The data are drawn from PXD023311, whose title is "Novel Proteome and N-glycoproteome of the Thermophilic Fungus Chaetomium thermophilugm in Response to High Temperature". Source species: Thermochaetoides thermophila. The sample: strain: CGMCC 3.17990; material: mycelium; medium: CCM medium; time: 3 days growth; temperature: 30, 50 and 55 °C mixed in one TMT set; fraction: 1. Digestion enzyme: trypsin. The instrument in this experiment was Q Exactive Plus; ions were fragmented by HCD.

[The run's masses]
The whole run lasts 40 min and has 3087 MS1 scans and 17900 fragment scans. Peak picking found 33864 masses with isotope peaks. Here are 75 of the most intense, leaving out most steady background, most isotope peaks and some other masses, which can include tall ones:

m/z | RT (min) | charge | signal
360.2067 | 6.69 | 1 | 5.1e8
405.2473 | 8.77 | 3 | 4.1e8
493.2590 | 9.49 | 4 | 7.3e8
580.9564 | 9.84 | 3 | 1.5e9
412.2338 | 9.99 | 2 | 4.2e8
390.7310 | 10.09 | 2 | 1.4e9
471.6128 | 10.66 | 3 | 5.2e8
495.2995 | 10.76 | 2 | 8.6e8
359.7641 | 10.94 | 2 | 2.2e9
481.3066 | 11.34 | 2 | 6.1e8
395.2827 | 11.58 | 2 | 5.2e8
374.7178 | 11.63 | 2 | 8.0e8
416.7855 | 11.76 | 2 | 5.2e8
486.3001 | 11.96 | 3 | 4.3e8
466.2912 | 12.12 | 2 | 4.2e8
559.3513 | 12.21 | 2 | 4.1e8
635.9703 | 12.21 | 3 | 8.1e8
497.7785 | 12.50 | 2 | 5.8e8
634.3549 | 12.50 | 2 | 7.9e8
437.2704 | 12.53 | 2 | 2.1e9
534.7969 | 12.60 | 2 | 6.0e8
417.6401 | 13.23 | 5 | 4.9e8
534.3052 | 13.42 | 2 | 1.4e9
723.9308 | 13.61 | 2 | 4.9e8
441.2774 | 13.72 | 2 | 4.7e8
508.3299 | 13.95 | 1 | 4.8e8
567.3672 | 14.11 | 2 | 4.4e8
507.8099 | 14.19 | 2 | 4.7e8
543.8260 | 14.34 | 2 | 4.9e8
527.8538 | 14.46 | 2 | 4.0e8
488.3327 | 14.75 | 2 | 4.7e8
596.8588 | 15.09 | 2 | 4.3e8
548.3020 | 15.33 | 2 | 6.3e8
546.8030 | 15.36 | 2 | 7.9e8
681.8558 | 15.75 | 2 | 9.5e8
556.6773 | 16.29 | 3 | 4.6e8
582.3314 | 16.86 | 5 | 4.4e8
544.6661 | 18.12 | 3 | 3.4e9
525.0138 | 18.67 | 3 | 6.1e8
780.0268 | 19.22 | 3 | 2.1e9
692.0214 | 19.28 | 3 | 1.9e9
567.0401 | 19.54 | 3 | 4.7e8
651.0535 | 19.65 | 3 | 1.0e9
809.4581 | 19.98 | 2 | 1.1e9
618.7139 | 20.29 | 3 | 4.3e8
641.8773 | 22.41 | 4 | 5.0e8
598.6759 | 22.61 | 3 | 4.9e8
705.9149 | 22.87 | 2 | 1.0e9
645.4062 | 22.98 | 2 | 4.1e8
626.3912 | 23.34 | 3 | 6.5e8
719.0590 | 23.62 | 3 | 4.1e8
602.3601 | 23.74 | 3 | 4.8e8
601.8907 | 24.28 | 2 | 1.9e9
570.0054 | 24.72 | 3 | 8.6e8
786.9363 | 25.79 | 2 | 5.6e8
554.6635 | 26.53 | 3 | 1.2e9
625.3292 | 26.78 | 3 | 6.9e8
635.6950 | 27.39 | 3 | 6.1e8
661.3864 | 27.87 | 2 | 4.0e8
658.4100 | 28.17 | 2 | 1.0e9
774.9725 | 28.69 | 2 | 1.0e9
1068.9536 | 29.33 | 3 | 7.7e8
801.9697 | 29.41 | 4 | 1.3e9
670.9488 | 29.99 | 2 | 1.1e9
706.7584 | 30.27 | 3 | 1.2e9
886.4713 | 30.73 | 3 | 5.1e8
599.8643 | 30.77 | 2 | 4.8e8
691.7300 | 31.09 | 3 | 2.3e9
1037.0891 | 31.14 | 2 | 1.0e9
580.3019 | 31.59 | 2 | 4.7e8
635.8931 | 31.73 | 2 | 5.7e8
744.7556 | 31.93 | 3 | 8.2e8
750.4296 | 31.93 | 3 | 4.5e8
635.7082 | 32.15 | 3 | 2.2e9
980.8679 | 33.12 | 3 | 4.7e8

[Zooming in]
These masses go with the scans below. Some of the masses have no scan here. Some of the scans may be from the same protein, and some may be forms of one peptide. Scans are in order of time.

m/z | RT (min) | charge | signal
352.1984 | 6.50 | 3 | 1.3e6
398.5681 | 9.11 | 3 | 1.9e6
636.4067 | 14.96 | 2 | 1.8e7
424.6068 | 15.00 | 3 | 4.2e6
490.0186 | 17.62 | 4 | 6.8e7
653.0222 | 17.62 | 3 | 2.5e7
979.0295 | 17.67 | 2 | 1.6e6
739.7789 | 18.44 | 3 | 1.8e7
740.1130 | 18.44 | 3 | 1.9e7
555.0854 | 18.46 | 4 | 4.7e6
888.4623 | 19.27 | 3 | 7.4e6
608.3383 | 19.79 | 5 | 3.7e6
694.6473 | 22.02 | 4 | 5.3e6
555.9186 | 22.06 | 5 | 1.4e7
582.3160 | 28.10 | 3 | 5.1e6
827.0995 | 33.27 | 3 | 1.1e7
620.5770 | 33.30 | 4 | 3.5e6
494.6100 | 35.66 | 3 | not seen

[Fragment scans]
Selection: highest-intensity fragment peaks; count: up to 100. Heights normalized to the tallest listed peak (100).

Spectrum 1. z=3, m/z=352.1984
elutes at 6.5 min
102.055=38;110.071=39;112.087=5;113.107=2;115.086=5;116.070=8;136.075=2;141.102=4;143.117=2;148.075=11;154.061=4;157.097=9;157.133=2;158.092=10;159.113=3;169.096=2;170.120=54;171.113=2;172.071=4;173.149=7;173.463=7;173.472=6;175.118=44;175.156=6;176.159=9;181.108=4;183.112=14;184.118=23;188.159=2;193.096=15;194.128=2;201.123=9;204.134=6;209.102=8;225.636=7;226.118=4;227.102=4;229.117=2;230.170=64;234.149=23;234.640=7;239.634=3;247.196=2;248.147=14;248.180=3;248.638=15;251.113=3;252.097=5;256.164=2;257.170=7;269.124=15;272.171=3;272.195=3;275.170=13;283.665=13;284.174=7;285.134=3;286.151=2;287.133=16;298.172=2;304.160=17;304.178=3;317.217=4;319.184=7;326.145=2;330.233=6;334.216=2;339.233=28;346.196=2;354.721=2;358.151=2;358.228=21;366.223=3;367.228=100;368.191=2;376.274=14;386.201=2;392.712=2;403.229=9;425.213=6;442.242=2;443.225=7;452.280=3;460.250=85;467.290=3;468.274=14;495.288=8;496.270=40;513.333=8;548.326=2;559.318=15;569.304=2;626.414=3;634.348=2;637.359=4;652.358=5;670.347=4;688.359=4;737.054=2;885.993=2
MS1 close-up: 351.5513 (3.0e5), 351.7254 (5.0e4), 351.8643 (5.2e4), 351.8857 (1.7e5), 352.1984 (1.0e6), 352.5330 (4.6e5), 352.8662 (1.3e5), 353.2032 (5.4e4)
Call: [+229.1629]-HEVGVER - very high
From: Trehalose synthase-like protein (CTHT_0019540, G0S338, Chaetomium thermophilum)
Labelled peaks:
175.118 → y1
304.160 → y2
403.229 → y3
460.250 → y4
559.318 → y5
688.359 → y6
367.228 → b1
184.118 → b1 2+
496.270 → b2
248.638 → b2 2+
298.172 → b3 2+
652.358 → b4
158.092 → y1-NH3
286.151 → y2-H2O
287.133 → y2-NH3
386.201 → y3-NH3
442.242 → y4-H2O
443.225 → y4-NH3
670.347 → y6-H2O
239.634 → b2-H2O 2+
634.348 → b4-H2O
339.233 → a1
468.274 → a2
346.196 → prec-H2O 3+
157.097 → int VG
201.123 → int EV-CO
229.117 → int EV
256.164 → int VGV
102.055 → Imm-E
110.071 → Imm-H
112.087 → Imm-R-NH3
230.170 → cleaved tag

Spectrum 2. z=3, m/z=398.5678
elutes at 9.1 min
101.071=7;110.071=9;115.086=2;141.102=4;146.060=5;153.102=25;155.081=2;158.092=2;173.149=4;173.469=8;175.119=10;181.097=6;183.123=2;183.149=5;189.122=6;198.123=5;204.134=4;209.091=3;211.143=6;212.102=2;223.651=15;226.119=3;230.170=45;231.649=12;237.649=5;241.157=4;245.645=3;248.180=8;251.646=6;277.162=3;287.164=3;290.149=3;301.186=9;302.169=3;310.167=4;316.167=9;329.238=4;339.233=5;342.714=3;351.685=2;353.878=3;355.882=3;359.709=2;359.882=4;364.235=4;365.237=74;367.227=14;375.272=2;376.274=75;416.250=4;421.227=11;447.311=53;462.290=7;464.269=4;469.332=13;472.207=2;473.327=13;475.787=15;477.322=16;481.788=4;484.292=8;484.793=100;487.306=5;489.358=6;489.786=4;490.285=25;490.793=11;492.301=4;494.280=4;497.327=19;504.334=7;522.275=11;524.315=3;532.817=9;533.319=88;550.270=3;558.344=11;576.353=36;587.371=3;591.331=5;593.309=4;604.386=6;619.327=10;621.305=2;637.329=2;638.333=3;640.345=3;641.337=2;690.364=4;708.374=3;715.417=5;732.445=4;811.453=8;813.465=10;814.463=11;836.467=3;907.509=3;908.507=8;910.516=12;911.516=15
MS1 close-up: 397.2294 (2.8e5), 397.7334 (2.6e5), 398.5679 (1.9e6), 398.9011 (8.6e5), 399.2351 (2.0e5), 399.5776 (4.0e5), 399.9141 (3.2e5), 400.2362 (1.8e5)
Call: unknown

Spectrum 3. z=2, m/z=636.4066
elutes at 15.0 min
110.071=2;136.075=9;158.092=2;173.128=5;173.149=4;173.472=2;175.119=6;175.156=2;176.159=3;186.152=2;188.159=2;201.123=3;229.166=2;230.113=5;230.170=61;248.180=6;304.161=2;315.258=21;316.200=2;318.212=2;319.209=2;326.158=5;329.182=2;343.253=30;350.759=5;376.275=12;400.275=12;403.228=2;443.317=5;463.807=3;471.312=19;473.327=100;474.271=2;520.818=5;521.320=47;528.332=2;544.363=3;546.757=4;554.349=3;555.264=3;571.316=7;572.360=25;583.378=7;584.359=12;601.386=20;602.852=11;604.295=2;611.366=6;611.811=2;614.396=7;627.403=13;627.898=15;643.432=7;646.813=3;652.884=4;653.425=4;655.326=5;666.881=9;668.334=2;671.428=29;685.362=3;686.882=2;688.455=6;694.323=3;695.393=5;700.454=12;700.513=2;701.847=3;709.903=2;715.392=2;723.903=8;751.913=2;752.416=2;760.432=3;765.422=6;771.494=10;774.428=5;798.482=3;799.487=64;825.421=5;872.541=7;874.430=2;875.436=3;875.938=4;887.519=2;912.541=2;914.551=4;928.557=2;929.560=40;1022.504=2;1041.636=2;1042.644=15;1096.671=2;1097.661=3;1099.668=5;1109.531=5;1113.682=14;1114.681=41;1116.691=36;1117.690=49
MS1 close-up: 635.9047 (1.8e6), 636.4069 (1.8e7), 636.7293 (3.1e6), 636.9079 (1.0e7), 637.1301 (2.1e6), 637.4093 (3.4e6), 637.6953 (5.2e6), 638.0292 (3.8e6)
Call: [+229.1629]-IGATVQPK[+229.1629] - very high
From: Actin cytoskeleton-regulatory complex protein SLA1 (CTHT_0003190, G0RZJ6, Chaetomium thermophilum)
Labelled peaks:
376.275 → y1
473.327 → y2
601.386 → y3
700.454 → y4
872.541 → y6
929.560 → y7
343.253 → b1
400.275 → b2
471.312 → b3
572.360 → b4
671.428 → b5
799.487 → b6
583.378 → y3-H2O
584.359 → y3-NH3
912.541 → y7-NH3
554.349 → b4-H2O
315.258 → a1
443.317 → a3
544.363 → a4
643.432 → a5
771.494 → a6
627.403 → prec-H2O 2+
627.898 → prec-NH3 2+
173.128 → int TV-CO
201.123 → int TV
230.113 → int GAT
329.182 → int TVQ
230.170 → cleaved tag

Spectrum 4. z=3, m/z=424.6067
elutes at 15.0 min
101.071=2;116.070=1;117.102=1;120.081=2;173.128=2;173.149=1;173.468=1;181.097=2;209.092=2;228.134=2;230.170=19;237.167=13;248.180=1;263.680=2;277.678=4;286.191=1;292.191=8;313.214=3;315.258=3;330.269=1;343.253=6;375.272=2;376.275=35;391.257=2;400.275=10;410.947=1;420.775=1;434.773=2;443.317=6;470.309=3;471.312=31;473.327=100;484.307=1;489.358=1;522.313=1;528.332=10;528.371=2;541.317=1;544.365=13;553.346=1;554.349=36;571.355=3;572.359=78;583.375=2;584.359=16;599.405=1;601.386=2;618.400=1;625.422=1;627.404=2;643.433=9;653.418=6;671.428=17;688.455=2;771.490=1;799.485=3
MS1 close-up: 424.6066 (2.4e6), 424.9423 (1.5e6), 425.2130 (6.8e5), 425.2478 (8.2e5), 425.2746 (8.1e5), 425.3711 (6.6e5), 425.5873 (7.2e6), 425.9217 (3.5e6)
The same neutral mass as scan 3, in a different charge state and at about the same time. The peaks in common include that scan's b2, b3, b4, b5, b6, y1, y2 and y3.
Call: [+229.1629]-IGATVQPK[+229.1629] - very high
From: Actin cytoskeleton-regulatory complex protein SLA1 (CTHT_0003190, G0RZJ6, Chaetomium thermophilum)
Labelled peaks:
376.275 → y1
473.327 → y2
237.167 → y2 2+
601.386 → y3
343.253 → b1
400.275 → b2
471.312 → b3
572.359 → b4
671.428 → b5
799.485 → b6
583.375 → y3-H2O
584.359 → y3-NH3
554.349 → b4-H2O
653.418 → b5-H2O
315.258 → a1
443.317 → a3
544.365 → a4
643.433 → a5
771.490 → a6
228.134 → int VQ
101.071 → Imm-Q
230.170 → cleaved tag

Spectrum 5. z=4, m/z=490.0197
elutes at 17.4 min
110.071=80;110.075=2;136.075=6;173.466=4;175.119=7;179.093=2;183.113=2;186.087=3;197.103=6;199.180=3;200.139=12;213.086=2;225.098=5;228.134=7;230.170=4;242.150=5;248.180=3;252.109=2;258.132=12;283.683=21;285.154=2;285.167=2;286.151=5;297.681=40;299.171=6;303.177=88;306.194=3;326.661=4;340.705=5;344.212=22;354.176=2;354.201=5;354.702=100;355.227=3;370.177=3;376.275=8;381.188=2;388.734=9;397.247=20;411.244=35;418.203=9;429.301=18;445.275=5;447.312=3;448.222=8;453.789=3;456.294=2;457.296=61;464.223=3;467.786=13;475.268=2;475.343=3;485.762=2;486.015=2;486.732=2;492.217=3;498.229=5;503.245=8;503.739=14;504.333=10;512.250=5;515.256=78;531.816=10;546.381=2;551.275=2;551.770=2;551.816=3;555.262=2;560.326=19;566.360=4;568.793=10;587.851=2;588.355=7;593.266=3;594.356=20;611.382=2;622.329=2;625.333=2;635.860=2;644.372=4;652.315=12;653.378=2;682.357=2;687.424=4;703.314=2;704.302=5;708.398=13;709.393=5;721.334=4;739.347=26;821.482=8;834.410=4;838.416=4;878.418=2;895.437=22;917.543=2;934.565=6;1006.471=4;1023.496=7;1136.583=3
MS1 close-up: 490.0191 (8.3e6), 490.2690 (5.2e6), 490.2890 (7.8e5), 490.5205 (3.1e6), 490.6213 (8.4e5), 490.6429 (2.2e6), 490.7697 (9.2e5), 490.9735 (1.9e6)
Call: [+229.1629]-NIHNILQGVSHPDQR - very high
From: Trehalose synthase-like protein (CTHT_0019540, G0S338, Chaetomium thermophilum)
Labelled peaks:
175.119 → y1
303.177 → y2
418.203 → y3
515.256 → y4
258.132 → y4 2+
652.315 → y5
326.661 → y5 2+
739.347 → y6
370.177 → y6 2+
838.416 → y7
895.437 → y8
448.222 → y8 2+
1023.496 → y9
512.250 → y9 2+
1136.583 → y10
568.793 → y10 2+
625.333 → y11 2+
682.357 → y12 2+
344.212 → b1
457.296 → b2
594.356 → b3
297.681 → b3 2+
708.398 → b4
354.702 → b4 2+
821.482 → b5
411.244 → b5 2+
934.565 → b6
467.786 → b6 2+
531.816 → b7 2+
560.326 → b8 2+
653.378 → b10 2+
285.167 → y2-H2O
286.151 → y2-NH3
498.229 → y4-NH3
721.334 → y6-H2O
878.418 → y8-NH3
1006.471 → y9-NH3
503.245 → y9-H2O 2+
503.739 → y9-NH3 2+
917.543 → b6-NH3
551.816 → b8-NH3 2+
644.372 → b10-H2O 2+
429.301 → a2
566.360 → a3
485.762 → prec-NH3 4+
186.087 → int QG
197.103 → int SH-CO
200.139 → int NI-CO
213.086 → int PD
225.098 → int SH
228.134 → int NI
242.150 → int LQ
252.109 → int HN
285.154 → int QGV
299.171 → int LQG
381.188 → int GVSH
110.071 → Imm-H
230.170 → cleaved tag
486.015 → prec-NH3 4+ isotope

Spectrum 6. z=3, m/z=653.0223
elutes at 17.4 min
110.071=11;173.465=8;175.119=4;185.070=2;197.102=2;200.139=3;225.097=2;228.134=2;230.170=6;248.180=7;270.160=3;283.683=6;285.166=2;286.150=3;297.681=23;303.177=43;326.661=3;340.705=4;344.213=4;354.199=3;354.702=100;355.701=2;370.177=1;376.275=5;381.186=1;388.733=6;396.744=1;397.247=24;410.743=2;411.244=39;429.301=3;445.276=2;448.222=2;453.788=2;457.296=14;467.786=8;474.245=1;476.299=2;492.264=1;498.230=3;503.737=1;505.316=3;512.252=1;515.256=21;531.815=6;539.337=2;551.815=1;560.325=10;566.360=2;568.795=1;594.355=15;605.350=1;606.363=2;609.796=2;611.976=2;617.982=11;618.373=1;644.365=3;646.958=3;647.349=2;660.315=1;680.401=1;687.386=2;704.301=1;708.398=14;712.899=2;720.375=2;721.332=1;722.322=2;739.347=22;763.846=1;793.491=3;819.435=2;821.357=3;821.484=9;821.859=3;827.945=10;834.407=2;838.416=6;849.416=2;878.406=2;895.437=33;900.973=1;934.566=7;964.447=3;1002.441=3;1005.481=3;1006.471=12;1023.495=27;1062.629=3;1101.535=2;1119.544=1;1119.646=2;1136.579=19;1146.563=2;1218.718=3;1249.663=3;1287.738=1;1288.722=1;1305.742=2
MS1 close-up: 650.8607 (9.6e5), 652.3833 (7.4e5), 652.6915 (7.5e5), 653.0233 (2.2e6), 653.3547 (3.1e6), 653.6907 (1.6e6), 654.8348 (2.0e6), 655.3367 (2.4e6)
The same neutral mass as scan 5, in a different charge state and at about the same time. The peaks in common include that scan's y6 2+, y7, y8, y8 2+, y9, y9 2+, y10 and y10 2+.
Call: [+229.1629]-NIHNILQGVSHPDQR - very high
From: Trehalose synthase-like protein (CTHT_0019540, G0S338, Chaetomium thermophilum)
Labelled peaks:
175.119 → y1
303.177 → y2
515.256 → y4
326.661 → y5 2+
739.347 → y6
370.177 → y6 2+
838.416 → y7
895.437 → y8
448.222 → y8 2+
1023.495 → y9
512.252 → y9 2+
1136.579 → y10
568.795 → y10 2+
1249.663 → y11
344.213 → b1
457.296 → b2
594.355 → b3
297.681 → b3 2+
708.398 → b4
354.702 → b4 2+
821.484 → b5
411.244 → b5 2+
934.566 → b6
467.786 → b6 2+
1062.629 → b7
531.815 → b7 2+
1119.646 → b8
560.325 → b8 2+
1218.718 → b9
1305.742 → b10
827.945 → b13 2+
285.166 → y2-H2O
286.150 → y2-NH3
498.230 → y4-NH3
721.332 → y6-H2O
722.322 → y6-NH3
878.406 → y8-NH3
1005.481 → y9-H2O
1006.471 → y9-NH3
503.737 → y9-NH3 2+
1119.544 → y10-NH3
551.815 → b8-NH3 2+
1287.738 → b10-H2O
1288.722 → b10-NH3
644.365 → b10-H2O 2+
712.899 → b11-H2O 2+
819.435 → b13-NH3 2+
429.301 → a2
566.360 → a3
680.401 → a4
793.491 → a5
647.349 → prec-NH3 3+
197.102 → int SH-CO
200.139 → int NI-CO
225.097 → int SH
228.134 → int NI
381.186 → int GVSH
110.071 → Imm-H
230.170 → cleaved tag

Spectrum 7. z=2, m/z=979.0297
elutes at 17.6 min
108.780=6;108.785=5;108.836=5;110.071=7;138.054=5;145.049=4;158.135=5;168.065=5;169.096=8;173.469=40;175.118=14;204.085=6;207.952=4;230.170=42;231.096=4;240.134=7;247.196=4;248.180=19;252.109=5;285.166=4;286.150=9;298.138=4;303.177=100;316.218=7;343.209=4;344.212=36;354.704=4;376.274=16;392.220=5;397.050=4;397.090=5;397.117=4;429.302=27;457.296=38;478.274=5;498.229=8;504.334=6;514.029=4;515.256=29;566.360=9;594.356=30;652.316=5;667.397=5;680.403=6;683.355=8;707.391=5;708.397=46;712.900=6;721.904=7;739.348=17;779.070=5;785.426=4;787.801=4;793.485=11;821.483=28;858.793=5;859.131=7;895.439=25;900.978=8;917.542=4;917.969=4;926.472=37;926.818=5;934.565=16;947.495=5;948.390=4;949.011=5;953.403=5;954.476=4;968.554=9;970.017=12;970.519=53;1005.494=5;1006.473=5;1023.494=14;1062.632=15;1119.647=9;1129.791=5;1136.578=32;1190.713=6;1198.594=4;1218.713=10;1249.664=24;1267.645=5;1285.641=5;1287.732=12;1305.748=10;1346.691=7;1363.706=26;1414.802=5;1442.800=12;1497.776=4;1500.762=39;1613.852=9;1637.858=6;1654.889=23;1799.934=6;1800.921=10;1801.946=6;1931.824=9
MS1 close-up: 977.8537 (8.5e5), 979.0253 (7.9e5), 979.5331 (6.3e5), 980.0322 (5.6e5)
Same neutral mass as scan 6, at another charge and at about the same time. The peaks in common include scan 6's y1, y2, y4, y6, y8, y9, y10 and y11.
Call: [+229.1629]-NIHNILQGVSHPDQR - very high
From: Trehalose synthase-like protein (CTHT_0019540, G0S338, Chaetomium thermophilum)
Labelled peaks:
175.118 → y1
303.177 → y2
515.256 → y4
652.316 → y5
739.348 → y6
895.439 → y8
1023.494 → y9
1136.578 → y10
1249.664 → y11
1363.706 → y12
1500.762 → y13
1613.852 → y14
344.212 → b1
457.296 → b2
594.356 → b3
708.397 → b4
821.483 → b5
934.565 → b6
1062.632 → b7
1119.647 → b8
1218.713 → b9
1305.748 → b10
1442.800 → b11
721.904 → b11 2+
1654.889 → b13
285.166 → y2-H2O
286.150 → y2-NH3
498.229 → y4-NH3
1006.473 → y9-NH3
917.542 → b6-NH3
1287.732 → b10-H2O
712.900 → b11-H2O 2+
1637.858 → b13-NH3
316.218 → a1
429.302 → a2
566.360 → a3
680.403 → a4
793.485 → a5
1190.713 → a9
1414.802 → a11
970.017 → prec-H2O 2+
970.519 → prec-NH3 2+
252.109 → int HN
478.274 → int IHNI
110.071 → Imm-H
230.170 → cleaved tag

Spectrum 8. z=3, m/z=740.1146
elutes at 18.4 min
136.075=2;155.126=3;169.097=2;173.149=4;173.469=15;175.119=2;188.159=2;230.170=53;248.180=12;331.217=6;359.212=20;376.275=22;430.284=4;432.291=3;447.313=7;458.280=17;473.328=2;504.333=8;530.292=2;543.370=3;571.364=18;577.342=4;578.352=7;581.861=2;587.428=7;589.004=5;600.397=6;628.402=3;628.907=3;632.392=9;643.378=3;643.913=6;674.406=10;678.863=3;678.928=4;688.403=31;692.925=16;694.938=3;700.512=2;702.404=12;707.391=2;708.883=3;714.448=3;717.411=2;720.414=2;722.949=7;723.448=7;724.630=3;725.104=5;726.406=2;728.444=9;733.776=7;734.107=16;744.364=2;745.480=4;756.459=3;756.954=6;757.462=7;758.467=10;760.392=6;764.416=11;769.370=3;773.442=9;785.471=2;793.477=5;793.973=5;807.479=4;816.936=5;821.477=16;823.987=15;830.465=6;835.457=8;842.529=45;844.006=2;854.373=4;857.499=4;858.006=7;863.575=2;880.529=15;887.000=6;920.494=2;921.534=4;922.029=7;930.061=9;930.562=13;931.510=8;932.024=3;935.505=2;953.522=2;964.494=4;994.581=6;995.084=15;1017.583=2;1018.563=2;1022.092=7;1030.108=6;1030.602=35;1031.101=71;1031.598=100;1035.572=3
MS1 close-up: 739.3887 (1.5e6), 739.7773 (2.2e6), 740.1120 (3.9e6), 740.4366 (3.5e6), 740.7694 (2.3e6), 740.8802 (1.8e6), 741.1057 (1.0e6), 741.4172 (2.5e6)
Call: [+229.1629]-EVIMAGTSK[+229.1629]PLQQK[+229.1629] with an M+1 precursor - very high
From: Actin cytoskeleton-regulatory complex protein SLA1 (CTHT_0003190, G0RZJ6, Chaetomium thermophilum)
Labelled peaks:
376.275 → y1
504.333 → y2
632.392 → y3
745.480 → y4
842.529 → y5
600.397 → y6 2+
643.913 → y7 2+
722.949 → y9 2+
758.467 → y10 2+
823.987 → y11 2+
880.529 → y12 2+
930.061 → y13 2+
359.212 → b1
458.280 → b2
571.364 → b3
702.404 → b4
773.442 → b5
830.465 → b6
931.510 → b7
688.403 → b9 2+
793.477 → b11 2+
857.499 → b12 2+
921.534 → b13 2+
728.444 → y4-NH3
331.217 → a1
430.284 → a2
543.370 → a3
674.406 → a4
733.776 → prec-H2O 3+
734.107 → prec-NH3 3+
230.170 → cleaved tag
723.448 → y9 2+ isotope
793.973 → b11 2+ isotope
858.006 → b12 2+ isotope
922.029 → b13 2+ isotope
930.562 → y13 2+ isotope

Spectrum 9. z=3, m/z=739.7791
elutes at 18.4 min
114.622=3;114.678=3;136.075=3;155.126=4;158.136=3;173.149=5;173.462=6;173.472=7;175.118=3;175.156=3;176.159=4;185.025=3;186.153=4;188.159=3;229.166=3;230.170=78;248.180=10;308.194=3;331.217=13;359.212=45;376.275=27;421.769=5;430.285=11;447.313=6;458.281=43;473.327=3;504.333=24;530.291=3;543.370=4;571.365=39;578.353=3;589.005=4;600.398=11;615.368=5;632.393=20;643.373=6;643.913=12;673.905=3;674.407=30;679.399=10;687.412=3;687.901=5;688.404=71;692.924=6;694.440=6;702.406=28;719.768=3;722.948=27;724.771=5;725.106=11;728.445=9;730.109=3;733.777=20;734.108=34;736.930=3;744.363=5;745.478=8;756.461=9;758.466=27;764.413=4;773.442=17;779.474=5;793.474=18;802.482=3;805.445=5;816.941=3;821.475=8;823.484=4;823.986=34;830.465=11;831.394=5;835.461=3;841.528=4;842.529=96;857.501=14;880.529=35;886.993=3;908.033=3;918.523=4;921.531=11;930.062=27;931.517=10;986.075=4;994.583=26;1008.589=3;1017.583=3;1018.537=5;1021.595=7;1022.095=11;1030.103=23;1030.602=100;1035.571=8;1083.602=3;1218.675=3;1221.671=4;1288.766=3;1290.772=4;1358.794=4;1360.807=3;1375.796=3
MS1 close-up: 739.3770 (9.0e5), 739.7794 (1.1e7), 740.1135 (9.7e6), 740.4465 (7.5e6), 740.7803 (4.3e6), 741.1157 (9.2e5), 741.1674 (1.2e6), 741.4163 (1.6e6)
Call: [+229.1629]-EVIMAGTSK[+229.1629]PLQQK[+229.1629] - very high
From: Actin cytoskeleton-regulatory complex protein SLA1 (CTHT_0003190, G0RZJ6, Chaetomium thermophilum)
Labelled peaks:
376.275 → y1
504.333 → y2
632.393 → y3
745.478 → y4
842.529 → y5
421.769 → y5 2+
600.398 → y6 2+
643.913 → y7 2+
694.440 → y8 2+
722.948 → y9 2+
758.466 → y10 2+
823.986 → y11 2+
880.529 → y12 2+
930.062 → y13 2+
359.212 → b1
458.281 → b2
571.365 → b3
702.406 → b4
773.442 → b5
830.465 → b6
931.517 → b7
1018.537 → b8
1375.796 → b9
688.404 → b9 2+
736.930 → b10 2+
793.474 → b11 2+
857.501 → b12 2+
921.531 → b13 2+
615.368 → y3-NH3
728.445 → y4-NH3
679.399 → b9-H2O 2+
331.217 → a1
430.285 → a2
543.370 → a3
674.407 → a4
733.777 → prec-H2O 3+
734.108 → prec-NH3 3+
230.170 → cleaved tag

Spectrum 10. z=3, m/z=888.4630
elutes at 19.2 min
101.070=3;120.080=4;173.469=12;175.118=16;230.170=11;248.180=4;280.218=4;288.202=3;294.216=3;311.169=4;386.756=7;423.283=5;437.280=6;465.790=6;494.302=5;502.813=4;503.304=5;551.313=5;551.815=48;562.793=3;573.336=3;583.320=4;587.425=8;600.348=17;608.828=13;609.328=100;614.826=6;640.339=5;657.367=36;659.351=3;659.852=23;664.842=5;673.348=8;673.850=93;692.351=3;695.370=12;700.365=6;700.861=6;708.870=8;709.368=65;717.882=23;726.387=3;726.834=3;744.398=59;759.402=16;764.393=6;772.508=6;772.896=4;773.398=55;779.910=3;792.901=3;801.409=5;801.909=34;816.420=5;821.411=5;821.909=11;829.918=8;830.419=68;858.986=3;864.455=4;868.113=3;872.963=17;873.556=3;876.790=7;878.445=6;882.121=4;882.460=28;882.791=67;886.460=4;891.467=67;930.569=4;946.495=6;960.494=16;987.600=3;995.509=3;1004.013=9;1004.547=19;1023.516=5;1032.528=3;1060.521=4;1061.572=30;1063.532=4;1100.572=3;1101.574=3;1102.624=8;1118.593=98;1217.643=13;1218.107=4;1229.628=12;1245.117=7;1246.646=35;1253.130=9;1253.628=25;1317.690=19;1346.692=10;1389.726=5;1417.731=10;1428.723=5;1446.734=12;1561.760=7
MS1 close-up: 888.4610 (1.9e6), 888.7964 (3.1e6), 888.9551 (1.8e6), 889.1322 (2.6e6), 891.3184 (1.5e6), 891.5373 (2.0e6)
Call: [+229.1629]-K[+229.1629]ANTGGDDEAQGGLFSGPGGTLR - very high
From: Actin cytoskeleton-regulatory complex protein SLA1 (CTHT_0003190, G0RZJ6, Chaetomium thermophilum)
Labelled peaks:
175.118 → y1
288.202 → y2
600.348 → y6
657.367 → y7
744.398 → y8
891.467 → y9
1004.547 → y10
1061.572 → y11
1118.593 → y12
1246.646 → y13
1317.690 → y14
659.351 → y14 2+
1446.734 → y15
1561.760 → y16
587.425 → b1
294.216 → b1 2+
772.508 → b3
386.756 → b3 2+
873.556 → b4
437.280 → b4 2+
930.569 → b5
465.790 → b5 2+
987.600 → b6
494.302 → b6 2+
1102.624 → b7
551.815 → b7 2+
1217.643 → b8
609.328 → b8 2+
1346.692 → b9
673.850 → b9 2+
1417.731 → b10
709.368 → b10 2+
773.398 → b11 2+
801.909 → b12 2+
830.419 → b13 2+
960.494 → b15 2+
1004.013 → b16 2+
1032.528 → b17 2+
583.320 → y6-NH3
640.339 → y7-NH3
726.387 → y8-H2O
1100.572 → y12-H2O
1101.574 → y12-NH3
1229.628 → y13-NH3
614.826 → y13-H2O 2+
1428.723 → y15-H2O
664.842 → b9-H2O 2+
700.365 → b10-H2O 2+
700.861 → b10-NH3 2+
764.393 → b11-H2O 2+
792.901 → b12-H2O 2+
821.411 → b13-H2O 2+
821.909 → b13-NH3 2+
878.445 → b14-NH3 2+
1023.516 → b17-H2O 2+
1389.726 → a10
882.460 → prec-H2O 3+
882.791 → prec-NH3 3+
101.070 → Imm-Q
120.080 → Imm-F
230.170 → cleaved tag

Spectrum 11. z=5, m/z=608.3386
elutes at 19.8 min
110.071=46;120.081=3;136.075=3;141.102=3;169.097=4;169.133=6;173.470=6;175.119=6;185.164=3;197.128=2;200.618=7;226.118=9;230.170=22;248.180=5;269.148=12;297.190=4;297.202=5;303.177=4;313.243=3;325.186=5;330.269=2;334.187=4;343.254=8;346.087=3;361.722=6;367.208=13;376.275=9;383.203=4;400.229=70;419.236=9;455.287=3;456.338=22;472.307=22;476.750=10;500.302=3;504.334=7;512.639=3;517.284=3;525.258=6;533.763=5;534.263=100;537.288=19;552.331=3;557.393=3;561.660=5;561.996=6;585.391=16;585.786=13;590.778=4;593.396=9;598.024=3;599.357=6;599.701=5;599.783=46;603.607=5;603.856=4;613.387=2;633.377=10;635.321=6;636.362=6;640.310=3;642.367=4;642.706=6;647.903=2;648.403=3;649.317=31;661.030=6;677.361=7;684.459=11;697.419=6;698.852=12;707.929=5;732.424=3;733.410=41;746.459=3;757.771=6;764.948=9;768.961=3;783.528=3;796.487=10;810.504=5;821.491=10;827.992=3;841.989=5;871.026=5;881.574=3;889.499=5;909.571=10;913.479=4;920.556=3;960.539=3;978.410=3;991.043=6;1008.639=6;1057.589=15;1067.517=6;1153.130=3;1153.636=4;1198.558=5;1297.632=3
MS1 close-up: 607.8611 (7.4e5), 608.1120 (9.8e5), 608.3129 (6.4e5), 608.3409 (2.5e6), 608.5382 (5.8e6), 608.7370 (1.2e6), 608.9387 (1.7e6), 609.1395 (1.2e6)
Call: [+229.1629]-IIHEDDDMVVINK[+229.1629]PAGVPVHPAGR - very high
From: Pseudouridine synthase RsuA/RluA-like domain-containing protein (CTHT_0046360, G0S9L9, Chaetomium thermophilum)
Labelled peaks:
175.119 → y1
303.177 → y3
400.229 → y4
200.618 → y4 2+
537.288 → y5
269.148 → y5 2+
636.362 → y6
733.410 → y7
367.208 → y7 2+
889.499 → y9
960.539 → y10
1057.589 → y11
707.929 → y12 2+
764.948 → y13 2+
821.491 → y14 2+
871.026 → y15 2+
920.556 → y16 2+
343.254 → b1
456.338 → b2
593.396 → b3
297.202 → b3 2+
361.722 → b4 2+
419.236 → b5 2+
476.750 → b6 2+
1067.517 → b7
534.263 → b7 2+
1198.558 → b8
599.783 → b8 2+
1297.632 → b9
649.317 → b9 2+
698.852 → b10 2+
991.043 → b13 2+
661.030 → b13 3+
1153.130 → b17 2+
383.203 → y4-NH3
525.258 → b7-H2O 2+
590.778 → b8-H2O 2+
640.310 → b9-H2O 2+
141.102 → int PA-CO
169.097 → int PA
169.133 → int VP-CO
197.128 → int VP
226.118 → int PAG
325.186 → int PAGV
334.187 → int PVH
346.087 → int DDD
472.307 → int NK[+229.1629]
585.391 → int INK[+229.1629]
684.459 → int VINK[+229.1629]
110.071 → Imm-H
230.170 → cleaved tag
1153.636 → b17 2+ isotope

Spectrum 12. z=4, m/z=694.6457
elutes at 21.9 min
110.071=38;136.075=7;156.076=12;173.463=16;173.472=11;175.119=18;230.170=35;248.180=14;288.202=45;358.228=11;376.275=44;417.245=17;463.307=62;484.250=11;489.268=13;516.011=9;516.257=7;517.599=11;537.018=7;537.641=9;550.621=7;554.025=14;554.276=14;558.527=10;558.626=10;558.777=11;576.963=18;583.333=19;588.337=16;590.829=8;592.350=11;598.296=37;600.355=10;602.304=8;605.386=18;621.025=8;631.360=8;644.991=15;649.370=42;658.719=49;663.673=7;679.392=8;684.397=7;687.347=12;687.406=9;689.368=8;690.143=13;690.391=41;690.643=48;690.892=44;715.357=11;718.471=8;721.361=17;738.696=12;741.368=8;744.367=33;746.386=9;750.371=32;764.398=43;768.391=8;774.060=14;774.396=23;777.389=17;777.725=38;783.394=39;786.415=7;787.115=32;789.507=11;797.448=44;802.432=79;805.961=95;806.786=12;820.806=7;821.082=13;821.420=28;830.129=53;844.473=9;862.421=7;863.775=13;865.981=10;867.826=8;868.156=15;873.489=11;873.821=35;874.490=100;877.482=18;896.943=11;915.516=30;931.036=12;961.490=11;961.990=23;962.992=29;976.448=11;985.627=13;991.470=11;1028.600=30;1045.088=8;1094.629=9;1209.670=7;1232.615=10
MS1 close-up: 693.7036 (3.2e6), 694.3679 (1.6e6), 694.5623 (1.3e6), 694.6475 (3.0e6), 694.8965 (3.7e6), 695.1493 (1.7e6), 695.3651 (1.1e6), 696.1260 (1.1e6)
Call: [+229.1629]-QMVVDILHPGRPNISK[+229.1629]DELR - very high
From: Small ribosomal subunit protein eS24 (CTHT_0041970.2, P0CU28, Chaetomium thermophilum)
Labelled peaks:
175.119 → y1
288.202 → y2
417.245 → y3
805.961 → y12 2+
537.641 → y12 3+
874.490 → y13 2+
931.036 → y14 2+
621.025 → y14 3+
658.719 → y15 3+
1045.088 → y16 2+
1094.629 → y17 2+
1209.670 → y19 2+
806.786 → y19 3+
358.228 → b1
489.268 → b2
588.337 → b3
687.406 → b4
802.432 → b5
915.516 → b6
1028.600 → b7
583.333 → b8 2+
787.115 → b17 3+
830.129 → b18 3+
867.826 → b19 3+
797.448 → y12-NH3 2+
865.981 → y13-NH3 2+
690.143 → prec-H2O 4+
690.391 → prec-NH3 4+
689.368 → int SK[+229.1629]DE
110.071 → Imm-H
230.170 → cleaved tag
690.643 → prec-NH3 4+ isotope
690.892 → prec-NH3 4+ 2nd isotope
868.156 → b19 3+ isotope

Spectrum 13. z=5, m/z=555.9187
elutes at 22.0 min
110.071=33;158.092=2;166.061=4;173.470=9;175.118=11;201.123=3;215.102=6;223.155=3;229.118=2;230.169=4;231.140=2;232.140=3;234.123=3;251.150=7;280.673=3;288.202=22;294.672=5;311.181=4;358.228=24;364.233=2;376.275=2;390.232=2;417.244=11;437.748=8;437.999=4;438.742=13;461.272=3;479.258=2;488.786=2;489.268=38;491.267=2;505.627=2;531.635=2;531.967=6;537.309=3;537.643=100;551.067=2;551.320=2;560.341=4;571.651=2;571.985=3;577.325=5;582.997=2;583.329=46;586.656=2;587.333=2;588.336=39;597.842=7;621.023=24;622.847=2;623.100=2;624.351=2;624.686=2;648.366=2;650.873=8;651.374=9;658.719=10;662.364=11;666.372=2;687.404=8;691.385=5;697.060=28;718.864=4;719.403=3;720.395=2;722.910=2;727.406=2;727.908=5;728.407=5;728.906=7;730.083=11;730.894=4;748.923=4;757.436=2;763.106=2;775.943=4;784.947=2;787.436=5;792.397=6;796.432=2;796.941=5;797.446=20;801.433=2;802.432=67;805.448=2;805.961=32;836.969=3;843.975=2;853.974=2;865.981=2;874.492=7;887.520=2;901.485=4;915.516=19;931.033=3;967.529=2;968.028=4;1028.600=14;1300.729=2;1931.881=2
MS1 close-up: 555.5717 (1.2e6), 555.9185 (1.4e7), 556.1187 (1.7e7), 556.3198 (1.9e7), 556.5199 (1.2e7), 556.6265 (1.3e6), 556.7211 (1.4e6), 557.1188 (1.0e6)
Same neutral mass as scan 12, in a different charge state and at about the same time. Recurring here: that scan's y2, y3, y12 2+, y12 3+, y13 2+, y14 2+, y14 3+ and y15 3+.
Call: [+229.1629]-QMVVDILHPGRPNISK[+229.1629]DELR - very high
From: Small ribosomal subunit protein eS24 (CTHT_0041970.2, P0CU28, Chaetomium thermophilum)
Labelled peaks:
175.118 → y1
288.202 → y2
417.244 → y3
488.786 → y6 2+
1300.729 → y9
650.873 → y9 2+
757.436 → y11 2+
805.961 → y12 2+
537.643 → y12 3+
874.492 → y13 2+
931.033 → y14 2+
621.023 → y14 3+
658.719 → y15 3+
697.060 → y16 3+
730.083 → y17 3+
763.106 → y18 3+
358.228 → b1
489.268 → b2
588.336 → b3
687.404 → b4
802.432 → b5
915.516 → b6
1028.600 → b7
583.329 → b8 2+
843.975 → b13 2+
158.092 → y1-NH3
748.923 → y11-NH3 2+
797.446 → y12-NH3 2+
865.981 → y13-NH3 2+
622.847 → b9-H2O 2+
461.272 → a2
560.341 → a3
887.520 → a6
201.123 → int IS
215.102 → int VD
223.155 → int LH-CO
229.118 → int DI
251.150 → int LH
311.181 → int PGR
364.233 → int ILH
479.258 → int DILH
110.071 → Imm-H
230.169 → cleaved tag
651.374 → y9 2+ isotope

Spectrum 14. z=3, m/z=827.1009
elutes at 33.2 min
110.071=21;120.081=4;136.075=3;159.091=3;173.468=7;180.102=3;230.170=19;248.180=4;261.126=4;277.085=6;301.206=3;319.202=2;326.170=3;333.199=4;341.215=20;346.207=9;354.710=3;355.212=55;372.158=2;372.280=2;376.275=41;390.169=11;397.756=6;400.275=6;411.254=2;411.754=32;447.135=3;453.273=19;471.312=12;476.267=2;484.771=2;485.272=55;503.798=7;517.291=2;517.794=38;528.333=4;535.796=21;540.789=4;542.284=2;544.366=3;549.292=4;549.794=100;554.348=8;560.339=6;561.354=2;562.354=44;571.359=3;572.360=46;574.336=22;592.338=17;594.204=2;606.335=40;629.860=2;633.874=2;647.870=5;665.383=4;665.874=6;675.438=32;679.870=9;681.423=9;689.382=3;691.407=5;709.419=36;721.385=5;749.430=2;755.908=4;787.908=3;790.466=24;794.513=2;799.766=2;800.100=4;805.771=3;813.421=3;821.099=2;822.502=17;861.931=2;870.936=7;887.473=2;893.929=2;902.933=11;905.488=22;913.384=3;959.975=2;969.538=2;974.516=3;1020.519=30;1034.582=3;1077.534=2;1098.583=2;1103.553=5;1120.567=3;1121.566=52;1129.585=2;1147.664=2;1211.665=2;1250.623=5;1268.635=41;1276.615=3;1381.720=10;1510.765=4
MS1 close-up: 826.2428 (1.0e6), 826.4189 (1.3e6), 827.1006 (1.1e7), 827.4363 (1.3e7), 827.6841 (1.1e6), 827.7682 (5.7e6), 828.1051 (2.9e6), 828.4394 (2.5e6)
Call: [+229.1629]-AVATHLM[+15.9949]ELFTDDDLWK[+229.1629] - very high
From: Trehalose synthase-like protein (CTHT_0019540, G0S338, Chaetomium thermophilum)
Labelled peaks:
376.275 → y1
562.354 → y2
675.438 → y3
790.466 → y4
905.488 → y5
1020.519 → y6
1121.566 → y7
1268.635 → y8
1381.720 → y9
1510.765 → y10
301.206 → b1
400.275 → b2
471.312 → b3
572.360 → b4
709.419 → b5
355.212 → b5 2+
822.502 → b6
411.754 → b6 2+
969.538 → b7
485.272 → b7 2+
1098.583 → b8
549.794 → b8 2+
1211.665 → b9
606.335 → b9 2+
679.870 → b10 2+
787.908 → b12 2+
902.933 → b14 2+
887.473 → y5-H2O
1103.553 → y7-H2O
1250.623 → y8-H2O
554.348 → b4-H2O
691.407 → b5-H2O
346.207 → b5-H2O 2+
476.267 → b7-H2O 2+
1034.582 → b8-CH4SO
540.789 → b8-H2O 2+
1147.664 → b9-CH4SO
721.385 → b11-H2O 2+
893.929 → b14-H2O 2+
372.280 → a2
544.366 → a4
681.423 → a5
805.771 → prec-CH4SO 3+
821.099 → prec-H2O 3+
261.126 → int LM[+15.9949]
277.085 → int M[+15.9949]E
372.158 → int LM[+15.9949]E-H2O
390.169 → int LM[+15.9949]E
447.135 → int TDDD
110.071 → Imm-H
120.081 → Imm-F
159.091 → Imm-W
230.170 → cleaved tag

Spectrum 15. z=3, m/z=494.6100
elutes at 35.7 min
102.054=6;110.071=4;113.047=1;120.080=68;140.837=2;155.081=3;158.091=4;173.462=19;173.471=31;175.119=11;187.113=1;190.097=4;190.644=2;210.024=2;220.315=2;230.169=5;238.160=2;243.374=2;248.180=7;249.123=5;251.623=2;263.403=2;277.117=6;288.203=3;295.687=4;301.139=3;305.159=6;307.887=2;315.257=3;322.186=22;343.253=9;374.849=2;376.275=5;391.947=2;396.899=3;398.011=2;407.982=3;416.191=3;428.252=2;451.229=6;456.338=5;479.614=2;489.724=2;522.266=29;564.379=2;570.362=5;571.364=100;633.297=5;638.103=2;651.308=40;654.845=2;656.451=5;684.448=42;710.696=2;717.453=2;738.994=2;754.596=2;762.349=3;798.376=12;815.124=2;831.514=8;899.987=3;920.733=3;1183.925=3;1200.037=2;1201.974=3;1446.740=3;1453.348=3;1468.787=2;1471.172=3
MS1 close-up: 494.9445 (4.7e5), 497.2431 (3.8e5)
Call: [+229.1629]-LIDIFEAEFR - very high
From: Pseudouridine synthase RsuA/RluA-like domain-containing protein (CTHT_0046360, G0S9L9, Chaetomium thermophilum)
Labelled peaks:
175.119 → y1
322.186 → y2
451.229 → y3
522.266 → y4
651.308 → y5
798.376 → y6
343.253 → b1
456.338 → b2
571.364 → b3
684.448 → b4
831.514 → b5
158.091 → y1-NH3
305.159 → y2-NH3
633.297 → y5-H2O
315.257 → a1
656.451 → a4
249.123 → int FE-CO
277.117 → int FE
102.054 → Imm-E
120.080 → Imm-F
230.169 → cleaved tag

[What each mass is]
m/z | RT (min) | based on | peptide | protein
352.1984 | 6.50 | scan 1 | [+229.1629]-HEVGVER | Trehalose synthase-like protein (G0S338)
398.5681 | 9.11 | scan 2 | unknown | -
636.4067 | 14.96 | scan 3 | [+229.1629]-IGATVQPK[+229.1629] | Actin cytoskeleton-regulatory complex protein SLA1 (G0RZJ6)
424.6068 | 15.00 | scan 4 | [+229.1629]-IGATVQPK[+229.1629] | Actin cytoskeleton-regulatory complex protein SLA1 (G0RZJ6)
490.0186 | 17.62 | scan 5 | [+229.1629]-NIHNILQGVSHPDQR | Trehalose synthase-like protein (G0S338)
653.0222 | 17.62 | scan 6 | [+229.1629]-NIHNILQGVSHPDQR | Trehalose synthase-like protein (G0S338)
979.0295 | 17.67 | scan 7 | [+229.1629]-NIHNILQGVSHPDQR | Trehalose synthase-like protein (G0S338)
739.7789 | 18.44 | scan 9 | [+229.1629]-EVIMAGTSK[+229.1629]PLQQK[+229.1629] | Actin cytoskeleton-regulatory complex protein SLA1 (G0RZJ6)
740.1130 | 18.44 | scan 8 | [+229.1629]-EVIMAGTSK[+229.1629]PLQQK[+229.1629] with an M+1 precursor | Actin cytoskeleton-regulatory complex protein SLA1 (G0RZJ6)
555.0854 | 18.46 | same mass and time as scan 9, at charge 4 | [+229.1629]-EVIMAGTSK[+229.1629]PLQQK[+229.1629] | Actin cytoskeleton-regulatory complex protein SLA1 (G0RZJ6)
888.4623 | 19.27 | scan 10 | [+229.1629]-K[+229.1629]ANTGGDDEAQGGLFSGPGGTLR | Actin cytoskeleton-regulatory complex protein SLA1 (G0RZJ6)
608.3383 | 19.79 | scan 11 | [+229.1629]-IIHEDDDMVVINK[+229.1629]PAGVPVHPAGR | Pseudouridine synthase RsuA/RluA-like domain-containing protein (G0S9L9)
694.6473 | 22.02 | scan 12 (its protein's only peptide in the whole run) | [+229.1629]-QMVVDILHPGRPNISK[+229.1629]DELR | CTHT_0041970.2 (rests on one peptide)
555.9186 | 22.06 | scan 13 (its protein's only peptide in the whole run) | [+229.1629]-QMVVDILHPGRPNISK[+229.1629]DELR | CTHT_0041970.2 (rests on one peptide)
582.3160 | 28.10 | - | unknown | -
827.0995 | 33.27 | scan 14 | [+229.1629]-AVATHLM[+15.9949]ELFTDDDLWK[+229.1629] | Trehalose synthase-like protein (G0S338)
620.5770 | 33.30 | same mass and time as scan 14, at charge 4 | [+229.1629]-AVATHLM[+15.9949]ELFTDDDLWK[+229.1629] | Trehalose synthase-like protein (G0S338)
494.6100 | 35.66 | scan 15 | [+229.1629]-LIDIFEAEFR | Pseudouridine synthase RsuA/RluA-like domain-containing protein (G0S9L9)

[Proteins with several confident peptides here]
- Scans 1, 5, 6, 7 and 14: 3 peptides of Trehalose synthase-like protein (CTHT_0019540, G0S338, Chaetomium thermophilum). These scans cover residues 590-604, 915-931 and 962-968 of its 1039 residues.
- Scans 3, 4, 8, 9 and 10: 3 peptides of Actin cytoskeleton-regulatory complex protein SLA1 (CTHT_0003190, G0RZJ6, Chaetomium thermophilum). These scans cover residues 406-419, 677-684 and 755-777 of its 1265 residues.
- Scans 11 and 15: 2 peptides of Pseudouridine synthase RsuA/RluA-like domain-containing protein (CTHT_0046360, G0S9L9, Chaetomium thermophilum). These scans cover residues 126-135 and 188-211 of its 526 residues.